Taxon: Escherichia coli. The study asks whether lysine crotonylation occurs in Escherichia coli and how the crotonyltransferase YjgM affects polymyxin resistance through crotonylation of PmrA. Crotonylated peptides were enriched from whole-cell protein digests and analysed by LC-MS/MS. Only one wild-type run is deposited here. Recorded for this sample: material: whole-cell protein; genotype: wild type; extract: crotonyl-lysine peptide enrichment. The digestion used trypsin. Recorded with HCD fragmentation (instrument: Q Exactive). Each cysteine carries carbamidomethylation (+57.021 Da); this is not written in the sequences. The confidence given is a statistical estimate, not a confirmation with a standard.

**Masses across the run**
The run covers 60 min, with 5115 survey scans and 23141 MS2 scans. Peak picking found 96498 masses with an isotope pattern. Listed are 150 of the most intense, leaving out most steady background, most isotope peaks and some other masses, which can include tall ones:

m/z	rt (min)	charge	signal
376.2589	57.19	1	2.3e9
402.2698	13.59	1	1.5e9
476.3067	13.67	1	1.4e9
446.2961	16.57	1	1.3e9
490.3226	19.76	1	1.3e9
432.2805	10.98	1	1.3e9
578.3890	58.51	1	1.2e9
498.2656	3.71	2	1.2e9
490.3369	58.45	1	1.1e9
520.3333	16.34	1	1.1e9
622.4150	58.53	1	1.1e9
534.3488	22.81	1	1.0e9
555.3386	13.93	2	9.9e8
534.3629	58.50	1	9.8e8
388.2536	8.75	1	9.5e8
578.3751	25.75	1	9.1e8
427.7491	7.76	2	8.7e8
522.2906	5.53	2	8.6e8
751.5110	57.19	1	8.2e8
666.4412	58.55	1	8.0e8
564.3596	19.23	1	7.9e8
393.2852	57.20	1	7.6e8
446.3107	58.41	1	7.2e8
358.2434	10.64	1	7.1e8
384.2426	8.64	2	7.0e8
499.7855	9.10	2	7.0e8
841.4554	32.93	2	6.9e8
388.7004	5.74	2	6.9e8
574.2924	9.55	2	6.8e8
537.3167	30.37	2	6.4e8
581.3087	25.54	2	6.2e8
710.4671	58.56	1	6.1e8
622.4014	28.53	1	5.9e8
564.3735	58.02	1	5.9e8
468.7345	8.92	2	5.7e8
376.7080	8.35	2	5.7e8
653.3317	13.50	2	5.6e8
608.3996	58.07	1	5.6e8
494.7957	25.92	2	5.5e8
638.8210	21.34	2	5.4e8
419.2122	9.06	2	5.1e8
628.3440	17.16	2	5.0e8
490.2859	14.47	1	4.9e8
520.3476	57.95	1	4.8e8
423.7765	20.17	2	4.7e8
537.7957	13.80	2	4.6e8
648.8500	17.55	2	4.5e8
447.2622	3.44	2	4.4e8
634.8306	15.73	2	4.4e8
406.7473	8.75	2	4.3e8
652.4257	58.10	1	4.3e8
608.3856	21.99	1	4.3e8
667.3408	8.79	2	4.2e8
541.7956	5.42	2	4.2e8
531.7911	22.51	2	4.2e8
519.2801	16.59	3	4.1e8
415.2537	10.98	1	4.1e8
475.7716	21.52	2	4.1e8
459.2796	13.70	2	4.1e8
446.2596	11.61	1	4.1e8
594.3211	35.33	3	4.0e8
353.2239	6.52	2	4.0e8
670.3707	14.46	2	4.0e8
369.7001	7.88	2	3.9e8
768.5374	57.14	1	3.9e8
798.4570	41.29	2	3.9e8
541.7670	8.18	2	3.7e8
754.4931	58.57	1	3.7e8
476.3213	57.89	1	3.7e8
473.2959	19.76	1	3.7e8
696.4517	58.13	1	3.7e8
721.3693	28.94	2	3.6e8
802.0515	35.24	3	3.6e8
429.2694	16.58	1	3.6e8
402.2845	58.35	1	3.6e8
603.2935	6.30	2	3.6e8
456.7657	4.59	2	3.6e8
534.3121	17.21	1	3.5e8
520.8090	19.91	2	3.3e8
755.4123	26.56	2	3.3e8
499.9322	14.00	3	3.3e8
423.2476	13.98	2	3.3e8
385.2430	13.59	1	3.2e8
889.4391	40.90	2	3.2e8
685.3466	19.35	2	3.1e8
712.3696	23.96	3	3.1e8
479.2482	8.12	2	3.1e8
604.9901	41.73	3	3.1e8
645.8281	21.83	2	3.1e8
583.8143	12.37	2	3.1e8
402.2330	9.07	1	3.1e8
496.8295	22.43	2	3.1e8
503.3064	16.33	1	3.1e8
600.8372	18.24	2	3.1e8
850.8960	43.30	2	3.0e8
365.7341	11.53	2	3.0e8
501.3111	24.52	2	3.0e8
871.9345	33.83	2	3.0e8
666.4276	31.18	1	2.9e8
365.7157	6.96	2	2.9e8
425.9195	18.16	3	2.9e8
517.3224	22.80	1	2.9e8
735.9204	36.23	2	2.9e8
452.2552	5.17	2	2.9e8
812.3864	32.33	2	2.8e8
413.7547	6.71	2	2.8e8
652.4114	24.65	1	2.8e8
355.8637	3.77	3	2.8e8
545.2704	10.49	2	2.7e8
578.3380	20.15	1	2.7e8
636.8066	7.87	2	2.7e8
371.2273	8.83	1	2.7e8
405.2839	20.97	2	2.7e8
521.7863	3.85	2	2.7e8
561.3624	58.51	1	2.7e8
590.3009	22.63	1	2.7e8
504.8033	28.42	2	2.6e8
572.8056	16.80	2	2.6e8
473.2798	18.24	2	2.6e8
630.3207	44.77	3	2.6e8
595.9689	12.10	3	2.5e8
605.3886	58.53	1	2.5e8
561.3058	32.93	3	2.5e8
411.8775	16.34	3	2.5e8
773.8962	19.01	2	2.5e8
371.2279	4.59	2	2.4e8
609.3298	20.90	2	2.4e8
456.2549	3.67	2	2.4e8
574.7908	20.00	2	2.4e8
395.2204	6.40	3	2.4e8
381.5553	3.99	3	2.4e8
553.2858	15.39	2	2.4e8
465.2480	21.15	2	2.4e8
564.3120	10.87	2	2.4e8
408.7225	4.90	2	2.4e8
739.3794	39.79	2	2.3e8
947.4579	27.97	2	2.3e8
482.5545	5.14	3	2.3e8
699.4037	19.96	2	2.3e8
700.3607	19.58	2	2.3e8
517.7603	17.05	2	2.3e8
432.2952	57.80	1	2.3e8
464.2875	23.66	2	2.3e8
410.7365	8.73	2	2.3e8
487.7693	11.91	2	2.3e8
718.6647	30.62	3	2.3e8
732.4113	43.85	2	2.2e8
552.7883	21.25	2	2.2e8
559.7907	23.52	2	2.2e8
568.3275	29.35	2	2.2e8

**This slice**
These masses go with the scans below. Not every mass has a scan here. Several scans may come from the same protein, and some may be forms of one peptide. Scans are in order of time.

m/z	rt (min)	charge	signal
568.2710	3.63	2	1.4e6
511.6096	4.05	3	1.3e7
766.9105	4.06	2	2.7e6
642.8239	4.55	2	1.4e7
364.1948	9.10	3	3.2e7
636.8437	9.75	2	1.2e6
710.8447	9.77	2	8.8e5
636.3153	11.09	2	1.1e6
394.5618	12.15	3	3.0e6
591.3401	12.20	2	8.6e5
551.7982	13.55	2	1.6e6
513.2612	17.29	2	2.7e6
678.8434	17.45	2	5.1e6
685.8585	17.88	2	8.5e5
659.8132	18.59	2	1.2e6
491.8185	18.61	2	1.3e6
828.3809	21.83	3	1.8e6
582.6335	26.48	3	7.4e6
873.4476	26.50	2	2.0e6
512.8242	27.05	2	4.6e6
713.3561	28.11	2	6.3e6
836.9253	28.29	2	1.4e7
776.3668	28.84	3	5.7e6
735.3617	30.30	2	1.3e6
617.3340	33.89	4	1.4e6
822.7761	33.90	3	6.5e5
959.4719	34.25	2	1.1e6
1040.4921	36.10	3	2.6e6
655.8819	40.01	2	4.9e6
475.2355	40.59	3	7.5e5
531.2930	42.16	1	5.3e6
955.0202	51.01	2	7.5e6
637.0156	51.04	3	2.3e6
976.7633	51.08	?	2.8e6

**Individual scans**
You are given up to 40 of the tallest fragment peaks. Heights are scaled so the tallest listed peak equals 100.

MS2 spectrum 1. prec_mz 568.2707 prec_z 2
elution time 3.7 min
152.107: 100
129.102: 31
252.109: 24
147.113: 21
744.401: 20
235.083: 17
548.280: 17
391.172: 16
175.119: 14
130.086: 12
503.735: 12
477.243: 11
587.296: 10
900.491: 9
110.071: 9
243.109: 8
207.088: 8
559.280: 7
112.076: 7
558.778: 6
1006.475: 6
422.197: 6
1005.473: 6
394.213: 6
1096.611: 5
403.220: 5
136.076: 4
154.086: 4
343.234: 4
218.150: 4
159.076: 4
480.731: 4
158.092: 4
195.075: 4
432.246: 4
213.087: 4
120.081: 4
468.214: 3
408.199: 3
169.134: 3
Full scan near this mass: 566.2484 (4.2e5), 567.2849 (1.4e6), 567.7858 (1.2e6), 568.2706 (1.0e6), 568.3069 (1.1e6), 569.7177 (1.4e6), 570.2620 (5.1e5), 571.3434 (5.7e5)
Fragment assignments: y(1)-H2O (129.102), y(1)-NH3 (130.086), Imm-Y (136.076), y(1) (147.113), b(2) (159.076), y(7)-NH3++ (480.731)
Hits:
1. TGDK(cr)NNQYK	very likely, 90%
From: Maltoporin (lamB, Q8X5W7)

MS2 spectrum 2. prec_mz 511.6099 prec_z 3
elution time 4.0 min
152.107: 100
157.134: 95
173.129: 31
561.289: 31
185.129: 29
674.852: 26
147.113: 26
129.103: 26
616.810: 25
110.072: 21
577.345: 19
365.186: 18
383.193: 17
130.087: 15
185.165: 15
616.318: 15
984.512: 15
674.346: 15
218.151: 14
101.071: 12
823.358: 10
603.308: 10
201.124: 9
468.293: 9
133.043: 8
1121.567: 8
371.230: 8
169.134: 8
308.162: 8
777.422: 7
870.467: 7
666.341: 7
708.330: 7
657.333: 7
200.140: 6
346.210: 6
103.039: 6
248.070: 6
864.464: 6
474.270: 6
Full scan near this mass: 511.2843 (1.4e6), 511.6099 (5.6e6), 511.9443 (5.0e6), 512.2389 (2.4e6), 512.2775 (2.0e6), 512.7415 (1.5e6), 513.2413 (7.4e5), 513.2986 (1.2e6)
Fragment assignments: Imm-Q (101.071), Imm-H (110.072), y(1)-H2O (129.103), y(1)-NH3 (130.087), y(1) (147.113), a(2) (157.134), b(2) (185.129), y(2)-H2O (200.140), y(2)-NH3 (201.124), y(2) (218.151), y(3) (346.210), y(4) (474.270), y(9)++ (561.289), y(5) (603.308), y(10)-H2O++ (616.318), y(10)-NH3++ (616.810), y(11)-NH3++ (666.341), y(6) (674.346), y(11)++ (674.852), y(7) (870.467), y(8) (984.512), y(9) (1121.567)
Hits:
1. ALVQHNK(cr)AEQQAK	near certain, 99%
From: Periplasmic chaperone PpiD (ppiD, P0ADY1)

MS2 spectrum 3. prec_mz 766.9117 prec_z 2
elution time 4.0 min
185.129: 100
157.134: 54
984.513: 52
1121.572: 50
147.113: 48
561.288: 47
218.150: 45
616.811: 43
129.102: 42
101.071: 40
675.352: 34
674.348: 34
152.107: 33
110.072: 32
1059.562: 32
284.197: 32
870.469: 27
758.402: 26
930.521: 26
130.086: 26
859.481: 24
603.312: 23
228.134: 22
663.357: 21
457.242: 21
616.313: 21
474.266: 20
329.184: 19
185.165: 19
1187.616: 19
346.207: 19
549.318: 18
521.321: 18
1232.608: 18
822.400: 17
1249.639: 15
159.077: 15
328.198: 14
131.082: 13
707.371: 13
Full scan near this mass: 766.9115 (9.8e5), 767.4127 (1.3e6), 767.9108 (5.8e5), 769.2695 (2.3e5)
Same neutral mass as scan 2, in a different charge state and at about the same time. Recurring here: scan 2's y(3), y(4), y(5), y(6), y(7), y(8), y(9) and y(9)++.
Fragment assignments: Imm-Q (101.071), Imm-H (110.072), y(1)-H2O (129.102), y(1)-NH3 (130.086), y(1) (147.113), a(2) (157.134), b(2) (185.129), y(2) (218.150), internal VQ (228.134), b(3) (284.197), y(3)-H2O (328.198), y(3)-NH3 (329.184), y(3) (346.207), y(4)-NH3 (457.242), y(4) (474.266), a(5) (521.321), b(5) (549.318), y(9)++ (561.288), y(5) (603.312), y(10)-H2O++ (616.313), y(10)-NH3++ (616.811), b(6) (663.357), y(6) (674.348), precursor-NH3++ (758.402), b(7) (859.481), y(7) (870.469), b(8) (930.521), y(8) (984.513), b(9) (1059.562), y(9) (1121.572), b(10) (1187.616), y(10)-NH3 (1232.608), y(10) (1249.639)
Hits:
1. ALVQHNK(cr)AEQQAK	near certain, 99%
From: Periplasmic chaperone PpiD (ppiD, P0ADY1)

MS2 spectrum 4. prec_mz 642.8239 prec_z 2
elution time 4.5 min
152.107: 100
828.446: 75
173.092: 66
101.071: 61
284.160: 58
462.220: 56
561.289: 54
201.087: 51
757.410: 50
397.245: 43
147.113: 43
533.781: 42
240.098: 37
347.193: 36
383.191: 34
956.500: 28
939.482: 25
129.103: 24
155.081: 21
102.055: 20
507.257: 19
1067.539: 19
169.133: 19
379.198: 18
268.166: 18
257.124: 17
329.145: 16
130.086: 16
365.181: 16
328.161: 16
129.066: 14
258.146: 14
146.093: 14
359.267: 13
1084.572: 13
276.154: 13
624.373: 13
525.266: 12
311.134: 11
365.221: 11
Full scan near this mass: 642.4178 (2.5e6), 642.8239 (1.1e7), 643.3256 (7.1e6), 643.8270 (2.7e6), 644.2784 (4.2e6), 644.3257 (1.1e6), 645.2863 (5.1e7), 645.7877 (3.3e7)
Fragment assignments: Imm-Q (101.071), Imm-E (102.055), y(1)-H2O (129.103), y(1)-NH3 (130.086), y(1) (147.113), a(2) (173.092), b(2) (201.087), internal QQ (257.124), y(2)-H2O (258.146), internal AK(cr) (268.166), y(2) (276.154), b(3)-H2O (311.134), internal QQA (328.161), b(3) (329.145), y(3) (347.193), y(4) (462.220), y(9)-H2O++ (533.781), y(5) (561.289), y(6) (757.410), y(7) (828.446), y(8)-NH3 (939.482), y(8) (956.500), y(9)-NH3 (1067.539), y(9) (1084.572)
Hits:
1. AEQQAK(cr)VDAEK	near certain, 99%
From: Periplasmic chaperone PpiD (ppiD, P0ADY1)

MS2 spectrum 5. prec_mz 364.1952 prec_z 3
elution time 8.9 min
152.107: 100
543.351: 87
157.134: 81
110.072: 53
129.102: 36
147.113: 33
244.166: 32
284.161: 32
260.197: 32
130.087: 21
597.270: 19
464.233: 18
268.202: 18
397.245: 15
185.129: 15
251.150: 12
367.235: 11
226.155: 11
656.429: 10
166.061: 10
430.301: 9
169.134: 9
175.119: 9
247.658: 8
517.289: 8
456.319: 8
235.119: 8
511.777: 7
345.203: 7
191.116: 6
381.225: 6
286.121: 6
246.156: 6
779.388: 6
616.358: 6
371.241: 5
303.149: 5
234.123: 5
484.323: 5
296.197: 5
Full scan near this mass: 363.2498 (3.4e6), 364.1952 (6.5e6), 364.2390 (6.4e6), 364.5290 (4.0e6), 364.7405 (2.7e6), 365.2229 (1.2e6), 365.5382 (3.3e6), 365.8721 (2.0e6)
Fragment assignments: y(1) (175.119), b(3)++ (191.116), b(4)++ (247.658), b(3) (381.225)
Hits:
1. (pyro)-QLRLGSYDR	likely, 75%
From: Helicase (Z1129, Q8XAI2), if the peptide is right

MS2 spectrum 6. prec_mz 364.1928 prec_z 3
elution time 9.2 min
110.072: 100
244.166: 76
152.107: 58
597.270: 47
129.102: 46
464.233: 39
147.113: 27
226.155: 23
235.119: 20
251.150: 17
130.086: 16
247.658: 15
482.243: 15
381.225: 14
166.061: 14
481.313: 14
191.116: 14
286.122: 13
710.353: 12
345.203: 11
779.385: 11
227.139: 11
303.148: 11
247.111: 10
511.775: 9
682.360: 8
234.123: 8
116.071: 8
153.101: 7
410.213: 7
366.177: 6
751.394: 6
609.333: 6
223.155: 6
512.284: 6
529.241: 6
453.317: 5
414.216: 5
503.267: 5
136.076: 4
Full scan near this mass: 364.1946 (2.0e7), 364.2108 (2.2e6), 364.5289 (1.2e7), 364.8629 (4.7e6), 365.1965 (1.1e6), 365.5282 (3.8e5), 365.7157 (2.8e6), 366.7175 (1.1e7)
Fragment assignments: Imm-Y (136.076), b(3)++ (191.116), b(4)++ (247.658), b(3) (381.225), y(5) (597.270), y(6) (710.353)
Hits:
1. (pyro)-QLRLGSYDR	likely, 70%
From: Helicase (Z1129, Q8XAI2), if the peptide is right

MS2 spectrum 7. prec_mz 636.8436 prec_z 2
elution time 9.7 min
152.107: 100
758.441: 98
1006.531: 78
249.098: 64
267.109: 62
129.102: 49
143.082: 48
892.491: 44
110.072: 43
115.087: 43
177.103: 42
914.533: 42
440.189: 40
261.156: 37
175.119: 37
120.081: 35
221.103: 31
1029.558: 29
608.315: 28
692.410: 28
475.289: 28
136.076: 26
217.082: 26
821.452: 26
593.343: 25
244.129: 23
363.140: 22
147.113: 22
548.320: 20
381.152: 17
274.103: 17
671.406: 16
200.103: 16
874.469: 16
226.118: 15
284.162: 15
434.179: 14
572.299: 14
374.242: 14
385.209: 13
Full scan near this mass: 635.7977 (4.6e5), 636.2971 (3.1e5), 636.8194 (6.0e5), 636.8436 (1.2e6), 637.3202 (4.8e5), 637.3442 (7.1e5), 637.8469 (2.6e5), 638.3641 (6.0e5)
Fragment assignments: a(2) (115.087), y(1)-H2O (129.102), b(2) (143.082), y(1) (147.113), b(3)-H2O (226.118), b(3) (244.129), y(2) (261.156), internal TDG (274.103), y(3) (374.242), internal SK(cr)T (385.209), y(4) (475.289), y(5) (671.406), y(6) (758.441), y(8) (914.533), y(9) (1029.558)
Hits:
1. AATDGVSK(cr)TLNK	near certain, 99%
From: Flagellar hook-associated protein 2 (fliD, P58297)

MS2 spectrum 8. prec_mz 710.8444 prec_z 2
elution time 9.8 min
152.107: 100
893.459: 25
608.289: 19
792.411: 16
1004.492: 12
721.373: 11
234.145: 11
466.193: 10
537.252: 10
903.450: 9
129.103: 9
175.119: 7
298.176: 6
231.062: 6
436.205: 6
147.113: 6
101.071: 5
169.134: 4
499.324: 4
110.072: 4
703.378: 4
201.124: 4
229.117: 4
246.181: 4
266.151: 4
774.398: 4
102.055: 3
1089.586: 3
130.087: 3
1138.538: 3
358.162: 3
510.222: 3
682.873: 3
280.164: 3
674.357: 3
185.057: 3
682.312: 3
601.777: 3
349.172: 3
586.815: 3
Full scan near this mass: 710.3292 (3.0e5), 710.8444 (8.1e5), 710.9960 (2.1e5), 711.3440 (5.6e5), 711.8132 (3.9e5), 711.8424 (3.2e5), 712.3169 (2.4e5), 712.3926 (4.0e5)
Fragment assignments: y(1)-H2O (129.103), y(1)-NH3 (130.087), y(1) (147.113), b(2) (231.062), y(2) (234.145), y(3) (349.172), y(4) (436.205), b(4)-H2O (510.222), y(5) (537.252), y(11)-H2O++ (586.815), y(6) (608.289), b(6)-H2O (682.312), y(7) (721.373), y(8)-H2O (774.398), y(8) (792.411), y(9) (893.459), y(10) (1089.586)
Hits:
1. DDTK(cr)TAIATSDSK	near certain, 99%
From: Flagellar hook-associated protein 2 (fliD, P58297)

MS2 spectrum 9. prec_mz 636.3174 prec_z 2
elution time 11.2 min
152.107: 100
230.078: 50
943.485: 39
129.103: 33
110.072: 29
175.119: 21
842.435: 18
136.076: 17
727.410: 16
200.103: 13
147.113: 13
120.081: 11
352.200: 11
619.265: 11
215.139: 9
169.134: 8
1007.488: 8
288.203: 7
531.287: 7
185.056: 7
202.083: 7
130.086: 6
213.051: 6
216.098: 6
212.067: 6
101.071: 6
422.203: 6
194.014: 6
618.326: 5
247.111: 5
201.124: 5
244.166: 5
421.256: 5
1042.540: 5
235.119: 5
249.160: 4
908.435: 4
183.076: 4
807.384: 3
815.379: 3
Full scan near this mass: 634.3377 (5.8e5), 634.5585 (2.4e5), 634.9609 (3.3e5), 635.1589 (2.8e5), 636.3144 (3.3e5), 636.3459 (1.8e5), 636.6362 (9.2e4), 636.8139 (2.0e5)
Fragment assignments: y(1) (175.119), a(2) (202.083), b(2)-H2O (212.067), b(2)-NH3 (213.051), b(2) (230.078), y(2) (288.203), y(4) (531.287), y(5) (727.410), y(6) (842.435), y(7) (943.485)
Hits:
1. DNVTDK(cr)NELR	near certain, 99%
From: Asparagine synthetase B [glutamine-hydrolyzing] (asnB, P22106)

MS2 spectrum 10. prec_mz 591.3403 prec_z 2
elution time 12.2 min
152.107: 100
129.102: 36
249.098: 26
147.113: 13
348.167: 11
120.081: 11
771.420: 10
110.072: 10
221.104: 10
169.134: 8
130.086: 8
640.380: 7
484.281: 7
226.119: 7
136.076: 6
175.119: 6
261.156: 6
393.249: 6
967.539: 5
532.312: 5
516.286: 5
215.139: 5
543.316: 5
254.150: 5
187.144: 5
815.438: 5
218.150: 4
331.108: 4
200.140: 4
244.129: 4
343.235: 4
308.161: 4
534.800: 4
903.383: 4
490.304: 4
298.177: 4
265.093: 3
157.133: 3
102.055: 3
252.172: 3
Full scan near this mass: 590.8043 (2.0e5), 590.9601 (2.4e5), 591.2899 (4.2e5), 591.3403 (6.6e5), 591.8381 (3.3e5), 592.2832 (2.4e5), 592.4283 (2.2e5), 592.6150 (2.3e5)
Fragment assignments: Imm-H (110.072), y(1)-H2O (129.102), y(1)-NH3 (130.086), y(1) (147.113), a(2) (187.144), b(2) (215.139), b(3)-H2O (393.249), y(4) (484.281), y(9)++ (534.800), y(6) (640.380), y(7) (771.420), y(8) (967.539)
Hits:
1. LTK(cr)MGVHSLK	near certain, 99%
From: tRNA hydroxylation protein P (trhP, P76403)

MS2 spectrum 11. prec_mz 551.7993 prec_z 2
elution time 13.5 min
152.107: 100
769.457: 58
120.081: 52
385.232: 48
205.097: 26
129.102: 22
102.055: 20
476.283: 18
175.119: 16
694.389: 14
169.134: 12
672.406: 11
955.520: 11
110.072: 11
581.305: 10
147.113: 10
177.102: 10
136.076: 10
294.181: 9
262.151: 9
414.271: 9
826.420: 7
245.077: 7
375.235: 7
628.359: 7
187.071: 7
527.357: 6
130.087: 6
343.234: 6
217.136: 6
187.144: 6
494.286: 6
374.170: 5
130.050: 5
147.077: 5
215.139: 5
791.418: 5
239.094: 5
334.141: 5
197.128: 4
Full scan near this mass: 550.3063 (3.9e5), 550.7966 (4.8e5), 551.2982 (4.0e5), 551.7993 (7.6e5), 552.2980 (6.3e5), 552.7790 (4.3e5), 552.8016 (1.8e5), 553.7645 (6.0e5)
Fragment assignments: Imm-E (102.055), Imm-F (120.081), y(1) (175.119), a(2) (177.102), internal GE (187.071), internal TL-CO (187.144), internal TL-H2O (197.128), b(2) (205.097), internal TL (215.139), y(2) (262.151), internal PK(cr) (294.181), b(3) (334.141), y(3) (375.235), y(6)++ (385.232), y(4) (476.283), y(5) (672.406), y(6) (769.457), y(8) (955.520)
Hits:
1. FGEPK(cr)TLSR	near certain, 99%
From: Periplasmic chaperone PpiD (ppiD, P0ADY1)

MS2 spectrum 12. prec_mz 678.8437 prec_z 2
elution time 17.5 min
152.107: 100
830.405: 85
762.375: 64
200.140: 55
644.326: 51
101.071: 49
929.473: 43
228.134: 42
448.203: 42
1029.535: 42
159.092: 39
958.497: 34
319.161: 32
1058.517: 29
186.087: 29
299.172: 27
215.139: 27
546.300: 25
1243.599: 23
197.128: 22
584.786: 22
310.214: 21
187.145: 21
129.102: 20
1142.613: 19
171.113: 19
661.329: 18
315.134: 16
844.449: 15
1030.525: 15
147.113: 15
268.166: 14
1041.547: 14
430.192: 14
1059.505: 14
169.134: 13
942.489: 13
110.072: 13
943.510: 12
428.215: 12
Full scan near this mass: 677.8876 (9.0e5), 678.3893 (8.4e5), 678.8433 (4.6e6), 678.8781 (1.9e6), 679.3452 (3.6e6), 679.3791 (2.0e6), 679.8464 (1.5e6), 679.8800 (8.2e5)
Fragment assignments: Imm-Q (101.071), y(1)-H2O (129.102), y(1) (147.113), Imm-W (159.092), b(2) (171.113), b(3) (299.172), y(3) (319.161), b(4) (428.215), y(4)-H2O (430.192), y(4) (448.203), y(9)-H2O++ (584.786), y(5) (644.326), y(6) (830.405), y(7) (929.473), y(8) (1058.517), y(10) (1243.599)
Hits:
1. LGQEVWK(cr)EGDK	near certain, 99%
From: Maltoporin (lamB, Q8X5W7)

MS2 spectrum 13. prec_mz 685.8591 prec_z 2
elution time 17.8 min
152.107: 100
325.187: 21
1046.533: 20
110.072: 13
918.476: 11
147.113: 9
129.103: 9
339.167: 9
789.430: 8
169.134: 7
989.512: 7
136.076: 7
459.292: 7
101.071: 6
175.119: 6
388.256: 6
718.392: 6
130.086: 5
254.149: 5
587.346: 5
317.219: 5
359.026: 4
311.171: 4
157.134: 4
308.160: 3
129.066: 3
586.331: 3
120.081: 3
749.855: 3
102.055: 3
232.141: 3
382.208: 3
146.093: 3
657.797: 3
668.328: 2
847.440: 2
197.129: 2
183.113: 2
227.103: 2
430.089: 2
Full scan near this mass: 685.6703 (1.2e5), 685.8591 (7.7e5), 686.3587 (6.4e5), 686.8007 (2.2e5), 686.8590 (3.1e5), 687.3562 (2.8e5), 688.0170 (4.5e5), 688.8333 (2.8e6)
Fragment assignments: a(2) (101.071), Imm-E (102.055), b(2) (129.066), y(1)-H2O (129.103), y(1)-NH3 (130.086), y(1) (147.113), b(3)-NH3 (308.160), internal GK(cr)G (311.171), y(3) (317.219), b(3) (325.187), b(4) (382.208), y(4) (388.256), y(5) (459.292), y(7) (718.392), y(8) (789.430), y(9) (918.476), y(10) (989.512), y(11) (1046.533)
Hits:
1. AGK(cr)GAEAMQAAGLK	near certain, 99%
From: Periplasmic chaperone PpiD (ppiD, P0ADY1)

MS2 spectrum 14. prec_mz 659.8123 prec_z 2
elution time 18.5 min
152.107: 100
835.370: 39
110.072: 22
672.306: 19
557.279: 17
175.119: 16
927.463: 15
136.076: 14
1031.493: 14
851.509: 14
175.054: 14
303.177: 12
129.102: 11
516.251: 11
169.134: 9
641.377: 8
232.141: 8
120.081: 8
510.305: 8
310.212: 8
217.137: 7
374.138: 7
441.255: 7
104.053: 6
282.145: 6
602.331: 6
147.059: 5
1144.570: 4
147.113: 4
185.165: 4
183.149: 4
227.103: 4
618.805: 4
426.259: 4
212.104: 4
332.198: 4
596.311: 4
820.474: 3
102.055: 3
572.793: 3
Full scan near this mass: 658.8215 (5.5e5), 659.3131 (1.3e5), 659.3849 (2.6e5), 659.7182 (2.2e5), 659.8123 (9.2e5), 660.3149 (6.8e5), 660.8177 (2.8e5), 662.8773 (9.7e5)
Fragment assignments: no assignments
Hits: no peptide assigned

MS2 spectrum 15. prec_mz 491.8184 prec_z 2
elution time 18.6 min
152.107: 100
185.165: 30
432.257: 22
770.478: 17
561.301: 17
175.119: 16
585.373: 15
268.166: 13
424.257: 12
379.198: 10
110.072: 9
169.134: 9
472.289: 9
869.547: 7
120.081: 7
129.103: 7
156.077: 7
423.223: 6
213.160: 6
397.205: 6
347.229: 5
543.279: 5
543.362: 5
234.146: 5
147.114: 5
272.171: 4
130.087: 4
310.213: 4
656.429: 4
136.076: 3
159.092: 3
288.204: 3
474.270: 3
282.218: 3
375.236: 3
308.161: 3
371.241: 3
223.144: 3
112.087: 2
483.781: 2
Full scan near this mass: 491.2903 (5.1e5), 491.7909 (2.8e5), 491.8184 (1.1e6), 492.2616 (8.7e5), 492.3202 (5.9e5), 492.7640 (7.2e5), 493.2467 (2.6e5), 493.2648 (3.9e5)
Fragment assignments: y(1)-H2O (129.103), y(1)-NH3 (130.087), y(1) (147.114), a(2) (185.165), b(2) (213.160), y(2) (234.146), y(3) (347.229), internal NLK(cr) (424.257), y(5) (656.429), y(6) (770.478), y(7) (869.547)
Hits:
1. IVNLK(cr)LSK	near certain, 99%
From: ABC transporter ATP-binding/permease protein YojI (yojI, P33941)

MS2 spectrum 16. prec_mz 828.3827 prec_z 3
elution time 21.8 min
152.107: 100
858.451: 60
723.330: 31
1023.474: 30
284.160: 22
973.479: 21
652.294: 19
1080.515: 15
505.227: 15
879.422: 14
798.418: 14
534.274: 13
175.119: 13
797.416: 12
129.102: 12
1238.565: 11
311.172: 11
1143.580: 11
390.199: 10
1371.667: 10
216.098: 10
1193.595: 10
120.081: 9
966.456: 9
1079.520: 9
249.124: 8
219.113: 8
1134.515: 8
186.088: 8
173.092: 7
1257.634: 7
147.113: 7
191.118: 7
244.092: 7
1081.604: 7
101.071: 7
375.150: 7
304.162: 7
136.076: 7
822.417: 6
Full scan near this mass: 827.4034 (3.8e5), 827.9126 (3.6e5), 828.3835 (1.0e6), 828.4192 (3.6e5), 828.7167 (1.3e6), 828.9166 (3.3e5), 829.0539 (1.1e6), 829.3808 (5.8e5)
Fragment assignments: Imm-Q (101.071), Imm-F (120.081), y(1)-H2O (129.102), y(1) (147.113), b(2) (173.092), internal GK(cr)G (311.172), b(4) (375.150), y(3) (390.199), y(4) (505.227), y(5) (652.294), y(6) (723.330), y(8) (879.422), y(9) (966.456), y(10) (1023.474), y(11)-NH3 (1134.515), y(12) (1238.565)
Hits:
1. ATDSMTSQGK(cr)GLSQGSGVAFDNEK	toss-up, 40%
From: Maltoporin (lamB, Q8X5W7), if the peptide is right

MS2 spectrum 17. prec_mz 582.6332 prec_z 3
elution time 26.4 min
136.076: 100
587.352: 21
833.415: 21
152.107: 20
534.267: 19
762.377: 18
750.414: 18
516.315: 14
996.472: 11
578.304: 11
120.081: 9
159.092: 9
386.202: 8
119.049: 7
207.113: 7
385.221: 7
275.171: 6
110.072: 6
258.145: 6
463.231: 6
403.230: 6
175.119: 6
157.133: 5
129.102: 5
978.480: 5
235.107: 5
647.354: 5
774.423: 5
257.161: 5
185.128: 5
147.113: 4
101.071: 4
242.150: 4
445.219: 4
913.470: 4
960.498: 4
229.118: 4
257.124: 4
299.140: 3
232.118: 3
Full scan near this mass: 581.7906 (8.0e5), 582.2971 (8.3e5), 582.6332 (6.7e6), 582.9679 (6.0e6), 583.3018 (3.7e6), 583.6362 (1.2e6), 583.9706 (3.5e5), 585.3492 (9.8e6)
Fragment assignments: Imm-Q (101.071), Imm-H (110.072), y(1)-H2O (129.102), Imm-Y (136.076), y(1) (147.113), internal AL-CO (157.133), internal AL (185.128), internal AY-CO (207.113), internal LD (229.118), b(3)++ (232.118), internal AY (235.107), internal LQ (242.150), internal QQ (257.124), y(2)-H2O (257.161), y(2)-NH3 (258.145), y(2) (275.171), y(3)-H2O (385.221), y(3)-NH3 (386.202), y(3) (403.230), b(3)-H2O (445.219), b(3) (463.231), y(4) (516.315), b(4) (534.267), y(5) (587.352), b(5) (647.354), y(6) (750.414), b(6) (762.377), b(7) (833.415), y(7) (913.470), b(8) (996.472)
Hits:
1. HEK(cr)ALDAYYALQQK	near certain, 99%
From: Periplasmic chaperone PpiD (ppiD, P0ADY1)

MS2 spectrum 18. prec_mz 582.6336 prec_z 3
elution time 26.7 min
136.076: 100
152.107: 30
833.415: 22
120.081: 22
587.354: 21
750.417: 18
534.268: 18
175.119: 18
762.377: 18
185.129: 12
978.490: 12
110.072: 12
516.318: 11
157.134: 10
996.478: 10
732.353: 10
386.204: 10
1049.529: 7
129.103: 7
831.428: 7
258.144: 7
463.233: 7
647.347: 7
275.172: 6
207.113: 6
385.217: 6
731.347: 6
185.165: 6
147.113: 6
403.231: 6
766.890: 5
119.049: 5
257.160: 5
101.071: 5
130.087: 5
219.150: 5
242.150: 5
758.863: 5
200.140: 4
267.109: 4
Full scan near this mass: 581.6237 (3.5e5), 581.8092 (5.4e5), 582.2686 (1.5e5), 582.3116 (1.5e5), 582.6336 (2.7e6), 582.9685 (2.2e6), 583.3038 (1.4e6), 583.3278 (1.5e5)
The same precursor as scan 17 and at about the same time. The peaks in common include that scan's b(7), b(8), y(1), y(2), y(3), y(4), y(5) and y(6).
Fragment assignments: Imm-Q (101.071), Imm-H (110.072), y(1)-H2O (129.103), y(1)-NH3 (130.087), Imm-Y (136.076), y(1) (147.113), internal AL-CO (157.134), internal AL (185.129), internal LQ (242.150), y(2)-H2O (257.160), y(2)-NH3 (258.144), b(2) (267.109), y(2) (275.172), y(3)-H2O (385.217), y(3)-NH3 (386.204), y(3) (403.231), b(3) (463.233), y(4) (516.318), b(4) (534.268), y(5) (587.354), b(5) (647.347), y(6) (750.417), b(6) (762.377), b(7) (833.415), b(8) (996.478)
Hits:
1. HEK(cr)ALDAYYALQQK	near certain, 99%
From: Periplasmic chaperone PpiD (ppiD, P0ADY1)

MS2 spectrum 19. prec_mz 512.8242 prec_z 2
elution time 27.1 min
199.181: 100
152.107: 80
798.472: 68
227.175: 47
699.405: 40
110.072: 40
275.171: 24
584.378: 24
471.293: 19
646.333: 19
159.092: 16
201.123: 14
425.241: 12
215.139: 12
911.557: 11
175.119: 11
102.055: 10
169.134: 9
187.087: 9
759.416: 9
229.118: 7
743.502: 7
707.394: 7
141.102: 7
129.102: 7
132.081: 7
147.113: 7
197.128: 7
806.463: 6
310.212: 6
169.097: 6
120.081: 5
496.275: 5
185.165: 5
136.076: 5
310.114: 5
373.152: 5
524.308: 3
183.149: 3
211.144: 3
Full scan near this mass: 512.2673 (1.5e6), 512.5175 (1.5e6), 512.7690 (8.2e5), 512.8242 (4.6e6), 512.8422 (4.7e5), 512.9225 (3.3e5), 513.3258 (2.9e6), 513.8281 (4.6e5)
Fragment assignments: y(1)-H2O (129.102), y(1) (147.113), a(2) (199.181), internal DL-CO (201.123), b(2) (227.175), internal DL (229.118), y(3) (275.171), internal LK(cr) (310.212), internal DLK(cr) (425.241), y(4) (471.293), internal DLK(cr)A (496.275), internal VDLK(cr) (524.308), y(5) (584.378), y(6) (699.405), y(7) (798.472), y(8) (911.557)
Hits:
1. LLVDLK(cr)AGK	near certain, 98%
From: Periplasmic chaperone PpiD (ppiD, P0ADY1)

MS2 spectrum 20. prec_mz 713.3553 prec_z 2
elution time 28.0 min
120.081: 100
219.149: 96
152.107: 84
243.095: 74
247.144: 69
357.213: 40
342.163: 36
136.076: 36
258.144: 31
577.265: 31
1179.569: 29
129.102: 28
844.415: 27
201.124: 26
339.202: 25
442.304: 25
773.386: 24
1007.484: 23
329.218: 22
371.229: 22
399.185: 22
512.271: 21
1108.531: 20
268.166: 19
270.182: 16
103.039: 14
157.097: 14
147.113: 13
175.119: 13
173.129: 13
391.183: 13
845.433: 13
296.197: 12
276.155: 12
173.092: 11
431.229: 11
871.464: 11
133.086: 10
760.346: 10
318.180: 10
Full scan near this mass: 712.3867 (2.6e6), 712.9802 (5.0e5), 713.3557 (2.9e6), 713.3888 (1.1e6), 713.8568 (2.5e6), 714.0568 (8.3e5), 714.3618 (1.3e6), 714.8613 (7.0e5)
Fragment assignments: Imm-F (120.081), y(1)-H2O (129.102), Imm-Y (136.076), y(1) (147.113), internal AT (173.092), a(2) (219.149), b(2) (247.144), y(2)-H2O (258.144), internal AK(cr) (268.166), y(2) (276.155), b(3) (318.180), y(3) (391.183), internal YAK(cr) (431.229), y(4) (577.265), y(5) (773.386), y(6) (844.415), y(7) (1007.484), y(8) (1108.531), y(9) (1179.569)
Hits:
1. VFATYAK(cr)WDEK	near certain, 99%
From: Maltoporin (lamB, Q8X5W7)

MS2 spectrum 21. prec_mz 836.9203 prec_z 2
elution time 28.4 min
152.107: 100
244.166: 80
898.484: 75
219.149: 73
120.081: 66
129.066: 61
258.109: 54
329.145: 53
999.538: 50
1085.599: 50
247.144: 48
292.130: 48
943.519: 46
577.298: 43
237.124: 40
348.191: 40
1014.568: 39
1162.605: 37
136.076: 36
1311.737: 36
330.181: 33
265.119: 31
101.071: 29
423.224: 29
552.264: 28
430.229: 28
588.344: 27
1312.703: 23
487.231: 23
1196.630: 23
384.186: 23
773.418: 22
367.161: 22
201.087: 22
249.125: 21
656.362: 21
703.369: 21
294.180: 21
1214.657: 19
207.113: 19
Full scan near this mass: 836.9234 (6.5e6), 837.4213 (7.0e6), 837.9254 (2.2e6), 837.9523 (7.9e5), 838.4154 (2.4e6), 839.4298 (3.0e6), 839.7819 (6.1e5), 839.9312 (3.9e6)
Fragment assignments: a(2) (101.071), Imm-F (120.081), b(2) (129.066), y(2) (244.166), b(3) (258.109), b(4) (329.145), y(4) (430.229), y(5) (577.298), y(6) (773.418), y(8) (943.519), y(9) (1014.568), y(10) (1085.599), y(11)-NH3 (1196.630)
Hits:
1. GAEAMQAAGLK(cr)FGEPK	near certain, 99%
From: Periplasmic chaperone PpiD (ppiD, P0ADY1)

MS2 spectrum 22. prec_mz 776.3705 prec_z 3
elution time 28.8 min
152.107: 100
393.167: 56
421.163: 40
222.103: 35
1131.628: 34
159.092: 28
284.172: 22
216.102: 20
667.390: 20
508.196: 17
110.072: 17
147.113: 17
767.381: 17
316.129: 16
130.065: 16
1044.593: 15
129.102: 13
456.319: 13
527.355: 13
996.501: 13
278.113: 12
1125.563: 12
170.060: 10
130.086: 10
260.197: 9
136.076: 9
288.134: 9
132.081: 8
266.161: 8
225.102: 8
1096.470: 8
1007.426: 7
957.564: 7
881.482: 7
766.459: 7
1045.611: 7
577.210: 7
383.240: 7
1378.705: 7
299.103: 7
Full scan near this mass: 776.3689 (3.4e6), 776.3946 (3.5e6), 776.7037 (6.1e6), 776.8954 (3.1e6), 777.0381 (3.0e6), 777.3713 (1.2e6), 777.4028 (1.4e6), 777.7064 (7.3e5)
Fragment assignments: Imm-H (110.072), y(1)-H2O (129.102), y(1)-NH3 (130.086), Imm-Y (136.076), y(1) (147.113), Imm-W (159.092), y(2)-H2O (266.161), y(2) (284.172), a(2) (288.134), b(2) (316.129), y(3) (383.240), y(6) (667.390), y(7) (766.459), y(8) (881.482), y(9) (996.501), y(10) (1125.563), y(12) (1378.705)
Hits:
1. WEYNVQEGK(cr)EDDVGNIVHK	near certain, 99%
From: tRNA hydroxylation protein P (trhP, P76403)

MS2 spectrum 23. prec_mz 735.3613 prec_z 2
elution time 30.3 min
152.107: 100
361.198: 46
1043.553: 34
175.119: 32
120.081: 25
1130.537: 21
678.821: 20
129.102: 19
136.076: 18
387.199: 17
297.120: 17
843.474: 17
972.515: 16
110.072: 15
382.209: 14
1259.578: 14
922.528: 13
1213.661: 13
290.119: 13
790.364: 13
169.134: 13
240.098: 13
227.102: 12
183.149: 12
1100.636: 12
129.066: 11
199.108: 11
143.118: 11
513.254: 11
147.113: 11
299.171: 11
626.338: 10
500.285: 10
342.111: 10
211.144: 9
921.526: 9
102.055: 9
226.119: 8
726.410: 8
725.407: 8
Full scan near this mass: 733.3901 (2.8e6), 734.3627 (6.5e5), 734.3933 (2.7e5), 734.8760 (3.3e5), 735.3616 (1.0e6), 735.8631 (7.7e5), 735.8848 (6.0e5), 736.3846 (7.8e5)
Fragment assignments: Imm-E (102.055), y(1) (175.119), a(2) (183.149), b(2) (211.144), y(2) (361.198), y(10)++ (678.821), y(5) (790.364), y(8) (1130.537), y(9) (1259.578)
Hits:
1. LPEGSK(cr)WQDWR	near certain, 99%
From: Lipoprotein-releasing system transmembrane protein LolC (lolC, P0ADC5)

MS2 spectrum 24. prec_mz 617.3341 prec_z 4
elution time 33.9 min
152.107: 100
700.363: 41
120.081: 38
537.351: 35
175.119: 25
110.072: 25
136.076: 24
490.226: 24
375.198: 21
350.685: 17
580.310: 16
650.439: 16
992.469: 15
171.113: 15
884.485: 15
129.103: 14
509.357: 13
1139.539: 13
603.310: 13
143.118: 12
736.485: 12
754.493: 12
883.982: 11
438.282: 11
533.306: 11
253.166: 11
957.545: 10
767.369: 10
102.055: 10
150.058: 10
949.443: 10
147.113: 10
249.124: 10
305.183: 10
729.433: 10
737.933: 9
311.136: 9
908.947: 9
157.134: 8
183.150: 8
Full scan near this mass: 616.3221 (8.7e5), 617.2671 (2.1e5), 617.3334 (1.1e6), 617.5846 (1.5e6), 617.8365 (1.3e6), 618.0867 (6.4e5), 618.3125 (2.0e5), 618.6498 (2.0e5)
Fragment assignments: Imm-E (102.055), Imm-H (110.072), Imm-F (120.081), Imm-Y (136.076), internal AV-CO (143.118), internal AV (171.113), y(1) (175.119), b(2)-NH3 (253.166), y(6)++ (350.685), y(3) (375.198), b(4) (438.282), y(4) (490.226), a(5) (509.357), b(5) (537.351), y(5) (603.310), b(6) (650.439), y(6) (700.363), b(13)++ (737.933), y(13)++ (767.369), b(15)++ (883.982), b(15)++ 13C (884.485), y(15)++ (908.947), y(8) (992.469), y(9) (1139.539)
Hits:
1. LRPAVLSK(cr)GVTHFYEPLDAER	near certain, 99%
From: tRNA pseudouridine synthase A (truA, P65845)

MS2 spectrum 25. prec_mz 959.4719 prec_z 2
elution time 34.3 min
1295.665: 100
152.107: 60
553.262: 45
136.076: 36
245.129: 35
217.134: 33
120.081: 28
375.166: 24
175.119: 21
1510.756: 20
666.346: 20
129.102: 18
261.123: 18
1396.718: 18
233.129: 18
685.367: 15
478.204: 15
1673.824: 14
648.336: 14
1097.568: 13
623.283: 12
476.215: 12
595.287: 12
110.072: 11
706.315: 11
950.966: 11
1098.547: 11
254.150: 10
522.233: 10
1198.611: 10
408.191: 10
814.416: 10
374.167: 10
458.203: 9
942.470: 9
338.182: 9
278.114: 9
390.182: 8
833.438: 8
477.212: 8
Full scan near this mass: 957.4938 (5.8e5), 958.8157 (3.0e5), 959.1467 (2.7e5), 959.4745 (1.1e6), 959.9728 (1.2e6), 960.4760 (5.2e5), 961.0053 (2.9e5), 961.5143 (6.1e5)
Fragment assignments: Imm-F (120.081), Imm-Y (136.076), y(1) (175.119), a(2) (217.134), internal PY-CO (233.129), b(2) (245.129), internal PY (261.123), internal YN (278.114), y(2) (338.182), internal PYN (375.166), b(3)-H2O (390.182), b(3) (408.191), internal PYNT (476.215), b(4) (522.233), a(5) (595.287), b(5) (623.283), y(10)++ (648.336), y(5) (685.367), y(6) (814.416), precursor-NH3++ (950.966), y(8) (1097.568), y(9) (1198.611), y(10) (1295.665), y(11) (1396.718), y(12) (1510.756), y(13) (1673.824)
Hits:
1. FPYNTPTSK(cr)EAYLYR	near certain, 99%
From: Asparagine synthetase B [glutamine-hydrolyzing] (asnB, P22106)

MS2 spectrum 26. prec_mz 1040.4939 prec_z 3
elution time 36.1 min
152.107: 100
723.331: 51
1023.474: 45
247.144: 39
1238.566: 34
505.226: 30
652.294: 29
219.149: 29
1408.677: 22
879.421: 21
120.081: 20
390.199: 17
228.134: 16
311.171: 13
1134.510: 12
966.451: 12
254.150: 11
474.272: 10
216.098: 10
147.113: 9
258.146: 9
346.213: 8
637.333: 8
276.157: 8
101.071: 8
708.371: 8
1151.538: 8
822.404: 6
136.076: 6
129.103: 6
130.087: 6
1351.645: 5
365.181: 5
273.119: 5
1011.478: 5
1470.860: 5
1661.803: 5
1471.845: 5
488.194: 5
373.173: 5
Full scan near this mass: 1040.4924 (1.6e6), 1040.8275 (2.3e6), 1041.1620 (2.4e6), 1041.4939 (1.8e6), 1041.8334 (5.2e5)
Fragment assignments: Imm-Q (101.071), Imm-F (120.081), y(1)-H2O (129.103), y(1)-NH3 (130.087), Imm-Y (136.076), y(1) (147.113), internal SQ (216.098), a(2) (219.149), internal VQ (228.134), b(2) (247.144), internal GK(cr) (254.150), y(2)-H2O (258.146), internal SQG (273.119), y(2) (276.157), internal GK(cr)G (311.171), b(3) (346.213), y(3)-NH3 (373.173), y(3) (390.199), b(4) (474.272), y(4)-NH3 (488.194), y(4) (505.226), b(5) (637.333), y(5) (652.294), b(6) (708.371), y(6) (723.331), y(7) (822.404), y(8) (879.421), y(9) (966.451), b(9) (1011.478), y(10) (1023.474), y(11)-NH3 (1134.510), y(11) (1151.538), y(12) (1238.566), y(13) (1351.645), y(14) (1408.677), y(16) (1661.803)
Hits:
1. FVVQYATDSMTSQGK(cr)GLSQGSGVAFDNEK	near certain, 99%
From: Maltoporin (lamB, Q8X5W7)

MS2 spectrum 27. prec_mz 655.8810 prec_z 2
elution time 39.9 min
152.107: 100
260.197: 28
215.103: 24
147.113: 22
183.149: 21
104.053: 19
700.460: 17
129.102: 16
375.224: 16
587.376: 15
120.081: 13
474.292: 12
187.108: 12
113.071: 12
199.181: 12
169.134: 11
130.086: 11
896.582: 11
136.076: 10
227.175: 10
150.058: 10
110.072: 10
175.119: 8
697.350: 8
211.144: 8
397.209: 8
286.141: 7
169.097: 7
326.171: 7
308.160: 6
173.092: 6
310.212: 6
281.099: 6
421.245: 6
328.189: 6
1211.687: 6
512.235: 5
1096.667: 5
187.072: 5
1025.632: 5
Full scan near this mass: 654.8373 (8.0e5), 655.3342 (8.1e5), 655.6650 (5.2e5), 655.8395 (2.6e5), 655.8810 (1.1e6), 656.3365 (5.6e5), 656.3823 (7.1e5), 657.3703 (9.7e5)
Fragment assignments: y(1)-H2O (129.102), y(1)-NH3 (130.086), y(1) (147.113), a(2) (187.108), b(2) (215.103), y(2) (260.197), b(3) (286.141), internal LVD (328.189), y(3) (375.224), internal AEK(cr) (397.209), y(4) (474.292), internal DAEK(cr) (512.235), y(5) (587.376), y(6) (700.460), y(7) (896.582), y(8) (1025.632), y(9) (1096.667), y(10) (1211.687)
Hits:
1. VDAEK(cr)LLVDLK	near certain, 99%
From: Periplasmic chaperone PpiD (ppiD, P0ADY1)

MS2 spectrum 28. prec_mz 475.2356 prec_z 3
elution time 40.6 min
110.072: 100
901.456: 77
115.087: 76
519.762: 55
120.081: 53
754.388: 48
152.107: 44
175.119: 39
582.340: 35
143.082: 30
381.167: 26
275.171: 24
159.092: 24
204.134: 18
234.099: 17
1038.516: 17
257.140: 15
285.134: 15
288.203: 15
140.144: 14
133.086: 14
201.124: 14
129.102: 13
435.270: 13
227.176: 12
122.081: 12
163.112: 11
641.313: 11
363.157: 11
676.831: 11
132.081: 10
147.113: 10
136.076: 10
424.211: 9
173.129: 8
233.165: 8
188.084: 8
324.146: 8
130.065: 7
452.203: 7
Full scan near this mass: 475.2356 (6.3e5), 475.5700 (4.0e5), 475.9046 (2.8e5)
Fragment assignments: Imm-H (110.072), a(2) (115.087), Imm-F (120.081), b(2) (143.082), Imm-W (159.092), y(1) (175.119), internal HF-CO (257.140), internal HF (285.134), y(2) (288.203), internal WH (324.146), internal GWH (381.167), y(3) (435.270), internal AGWH (452.203), y(8)++ (519.762), y(4) (582.340), y(10)++ (641.313), y(11)++ (676.831), y(6) (754.388), y(7) (901.456), y(8) (1038.516)
Hits:
1. AAGWHFGDFFLR	near certain, 99%
From: Na(+)/H(+) antiporter NhaB (nhaB, P0AFA8)

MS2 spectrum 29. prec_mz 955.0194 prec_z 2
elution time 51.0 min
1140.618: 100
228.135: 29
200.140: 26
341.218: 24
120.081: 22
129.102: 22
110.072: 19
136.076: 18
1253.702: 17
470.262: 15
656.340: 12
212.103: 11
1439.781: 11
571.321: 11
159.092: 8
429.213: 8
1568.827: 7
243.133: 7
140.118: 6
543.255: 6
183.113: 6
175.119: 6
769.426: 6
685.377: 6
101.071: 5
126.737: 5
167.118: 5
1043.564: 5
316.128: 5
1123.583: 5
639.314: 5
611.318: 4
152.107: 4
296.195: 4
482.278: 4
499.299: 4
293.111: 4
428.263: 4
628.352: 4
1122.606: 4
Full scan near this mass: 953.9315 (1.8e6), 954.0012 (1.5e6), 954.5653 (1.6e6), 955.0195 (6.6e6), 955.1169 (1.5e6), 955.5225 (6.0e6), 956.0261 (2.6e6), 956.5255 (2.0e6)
Fragment assignments: Imm-W (159.092), y(1) (175.119), a(2) (200.140), b(2) (228.135), internal IE (243.133), internal EW (316.128), b(3) (341.218), y(3) (428.263), internal IEW (429.213), b(4) (470.262), y(4)-NH3 (482.278), y(4) (499.299), b(5)-NH3 (639.314), b(5) (656.340), y(5) (685.377), b(6) (769.426), y(9) (1043.564), y(10)-H2O (1122.606), y(10)-NH3 (1123.583), y(10) (1140.618), y(11) (1253.702), y(12) (1439.781), y(13) (1568.827)
Hits:
1. NLIEWLPGSTIWAGK(cr)R	near certain, 99%
From: Maltoporin (lamB, Q8X5W7)

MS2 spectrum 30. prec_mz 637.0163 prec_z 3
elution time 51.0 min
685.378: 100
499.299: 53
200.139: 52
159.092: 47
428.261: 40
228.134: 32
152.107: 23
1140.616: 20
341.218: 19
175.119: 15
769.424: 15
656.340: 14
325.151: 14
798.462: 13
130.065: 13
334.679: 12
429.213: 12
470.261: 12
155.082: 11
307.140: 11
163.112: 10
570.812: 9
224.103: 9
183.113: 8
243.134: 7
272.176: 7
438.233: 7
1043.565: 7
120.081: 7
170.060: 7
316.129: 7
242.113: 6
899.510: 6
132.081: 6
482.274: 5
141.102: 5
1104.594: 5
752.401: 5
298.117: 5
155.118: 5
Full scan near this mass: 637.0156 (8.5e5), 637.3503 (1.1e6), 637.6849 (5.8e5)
Same neutral mass as scan 29, in a different charge state and at about the same time. The peaks in common include that scan's b(5), b(6), y(1), y(3), y(4), y(5), y(9) and y(10).
Fragment assignments: internal PG (155.082), Imm-W (159.092), y(1) (175.119), a(2) (200.139), internal PGS-H2O (224.103), b(2) (228.134), internal PGS (242.113), internal IE (243.134), internal EW-H2O (298.117), internal EW (316.129), y(5)-NH3++ (334.679), b(3) (341.218), y(3) (428.261), internal IEW (429.213), b(4) (470.261), y(4)-NH3 (482.274), y(4) (499.299), y(10)++ (570.812), b(5) (656.340), y(5) (685.378), b(6)-NH3 (752.401), b(6) (769.424), y(6) (798.462), y(7) (899.510), y(9) (1043.565), y(10) (1140.616)
Hits:
1. NLIEWLPGSTIWAGK(cr)R	near certain, 99%
From: Maltoporin (lamB, Q8X5W7)

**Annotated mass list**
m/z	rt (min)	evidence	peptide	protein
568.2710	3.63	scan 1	TGDK(cr)NNQYK	lamB
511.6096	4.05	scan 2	ALVQHNK(cr)AEQQAK	ppiD
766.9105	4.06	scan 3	ALVQHNK(cr)AEQQAK	ppiD
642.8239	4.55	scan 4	AEQQAK(cr)VDAEK	ppiD
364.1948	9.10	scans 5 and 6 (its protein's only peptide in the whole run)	(pyro)-QLRLGSYDR (uncertain)	Helicase (Q8XAI2), if the peptide is right (rests on one peptide)
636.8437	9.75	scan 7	AATDGVSK(cr)TLNK	fliD
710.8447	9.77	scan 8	DDTK(cr)TAIATSDSK	fliD
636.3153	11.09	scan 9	DNVTDK(cr)NELR	asnB
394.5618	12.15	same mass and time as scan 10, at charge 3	LTK(cr)MGVHSLK	trhP
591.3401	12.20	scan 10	LTK(cr)MGVHSLK	trhP
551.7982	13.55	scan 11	FGEPK(cr)TLSR	ppiD
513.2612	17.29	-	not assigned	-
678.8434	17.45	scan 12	LGQEVWK(cr)EGDK	lamB
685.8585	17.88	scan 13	AGK(cr)GAEAMQAAGLK	ppiD
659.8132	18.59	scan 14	not assigned	-
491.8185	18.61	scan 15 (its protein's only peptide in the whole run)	IVNLK(cr)LSK	yojI (rests on one peptide)
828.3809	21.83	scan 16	ATDSMTSQGK(cr)GLSQGSGVAFDNEK (only a guess)	lamB, if the peptide is right
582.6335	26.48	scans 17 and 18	HEK(cr)ALDAYYALQQK	ppiD
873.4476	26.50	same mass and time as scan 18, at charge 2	HEK(cr)ALDAYYALQQK	ppiD
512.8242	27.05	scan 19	LLVDLK(cr)AGK	ppiD
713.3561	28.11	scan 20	VFATYAK(cr)WDEK	lamB
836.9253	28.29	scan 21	GAEAMQAAGLK(cr)FGEPK	ppiD
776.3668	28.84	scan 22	WEYNVQEGK(cr)EDDVGNIVHK	trhP
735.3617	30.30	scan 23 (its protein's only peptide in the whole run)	LPEGSK(cr)WQDWR	lolC (rests on one peptide)
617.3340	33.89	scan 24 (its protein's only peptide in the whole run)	LRPAVLSK(cr)GVTHFYEPLDAER	truA (rests on one peptide)
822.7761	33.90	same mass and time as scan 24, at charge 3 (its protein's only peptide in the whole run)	LRPAVLSK(cr)GVTHFYEPLDAER	truA (rests on one peptide)
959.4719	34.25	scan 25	FPYNTPTSK(cr)EAYLYR	asnB
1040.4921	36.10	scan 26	FVVQYATDSMTSQGK(cr)GLSQGSGVAFDNEK	lamB
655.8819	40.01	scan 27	VDAEK(cr)LLVDLK	ppiD
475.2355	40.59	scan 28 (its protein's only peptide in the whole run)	AAGWHFGDFFLR	nhaB (rests on one peptide)
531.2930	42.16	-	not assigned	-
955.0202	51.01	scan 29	NLIEWLPGSTIWAGK(cr)R	lamB
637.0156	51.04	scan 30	NLIEWLPGSTIWAGK(cr)R	lamB
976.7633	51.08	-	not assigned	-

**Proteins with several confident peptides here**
- Scans 1, 12, 20, 26, 29 and 30: 5 peptides of Maltoporin (lamB, Q8X5W7). These scans cover residues 71-81, 115-130, 255-283, 361-369 and 390-400 of its 446 residues. Scan 16 may belong here too.
- Scans 2, 3, 4, 11, 13, 17, 18, 19, 21 and 27: 8 peptides of Periplasmic chaperone PpiD (ppiD, P0ADY1). These scans cover residues 377-390 and 488-534 of its 623 residues.
- Scans 7 and 8: 2 peptides of Flagellar hook-associated protein 2 (fliD, P58297). These scans cover residues 112-124 and 403-414 of its 465 residues.
- Scans 9 and 25: 2 peptides of Asparagine synthetase B [glutamine-hydrolyzing] (asnB, P22106). These scans cover residues 204-213 and 485-499 of its 554 residues.
- Scans 10 and 22: 2 peptides of tRNA hydroxylation protein P (trhP, P76403). These scans cover residues 199-217 and 278-287 of its 453 residues.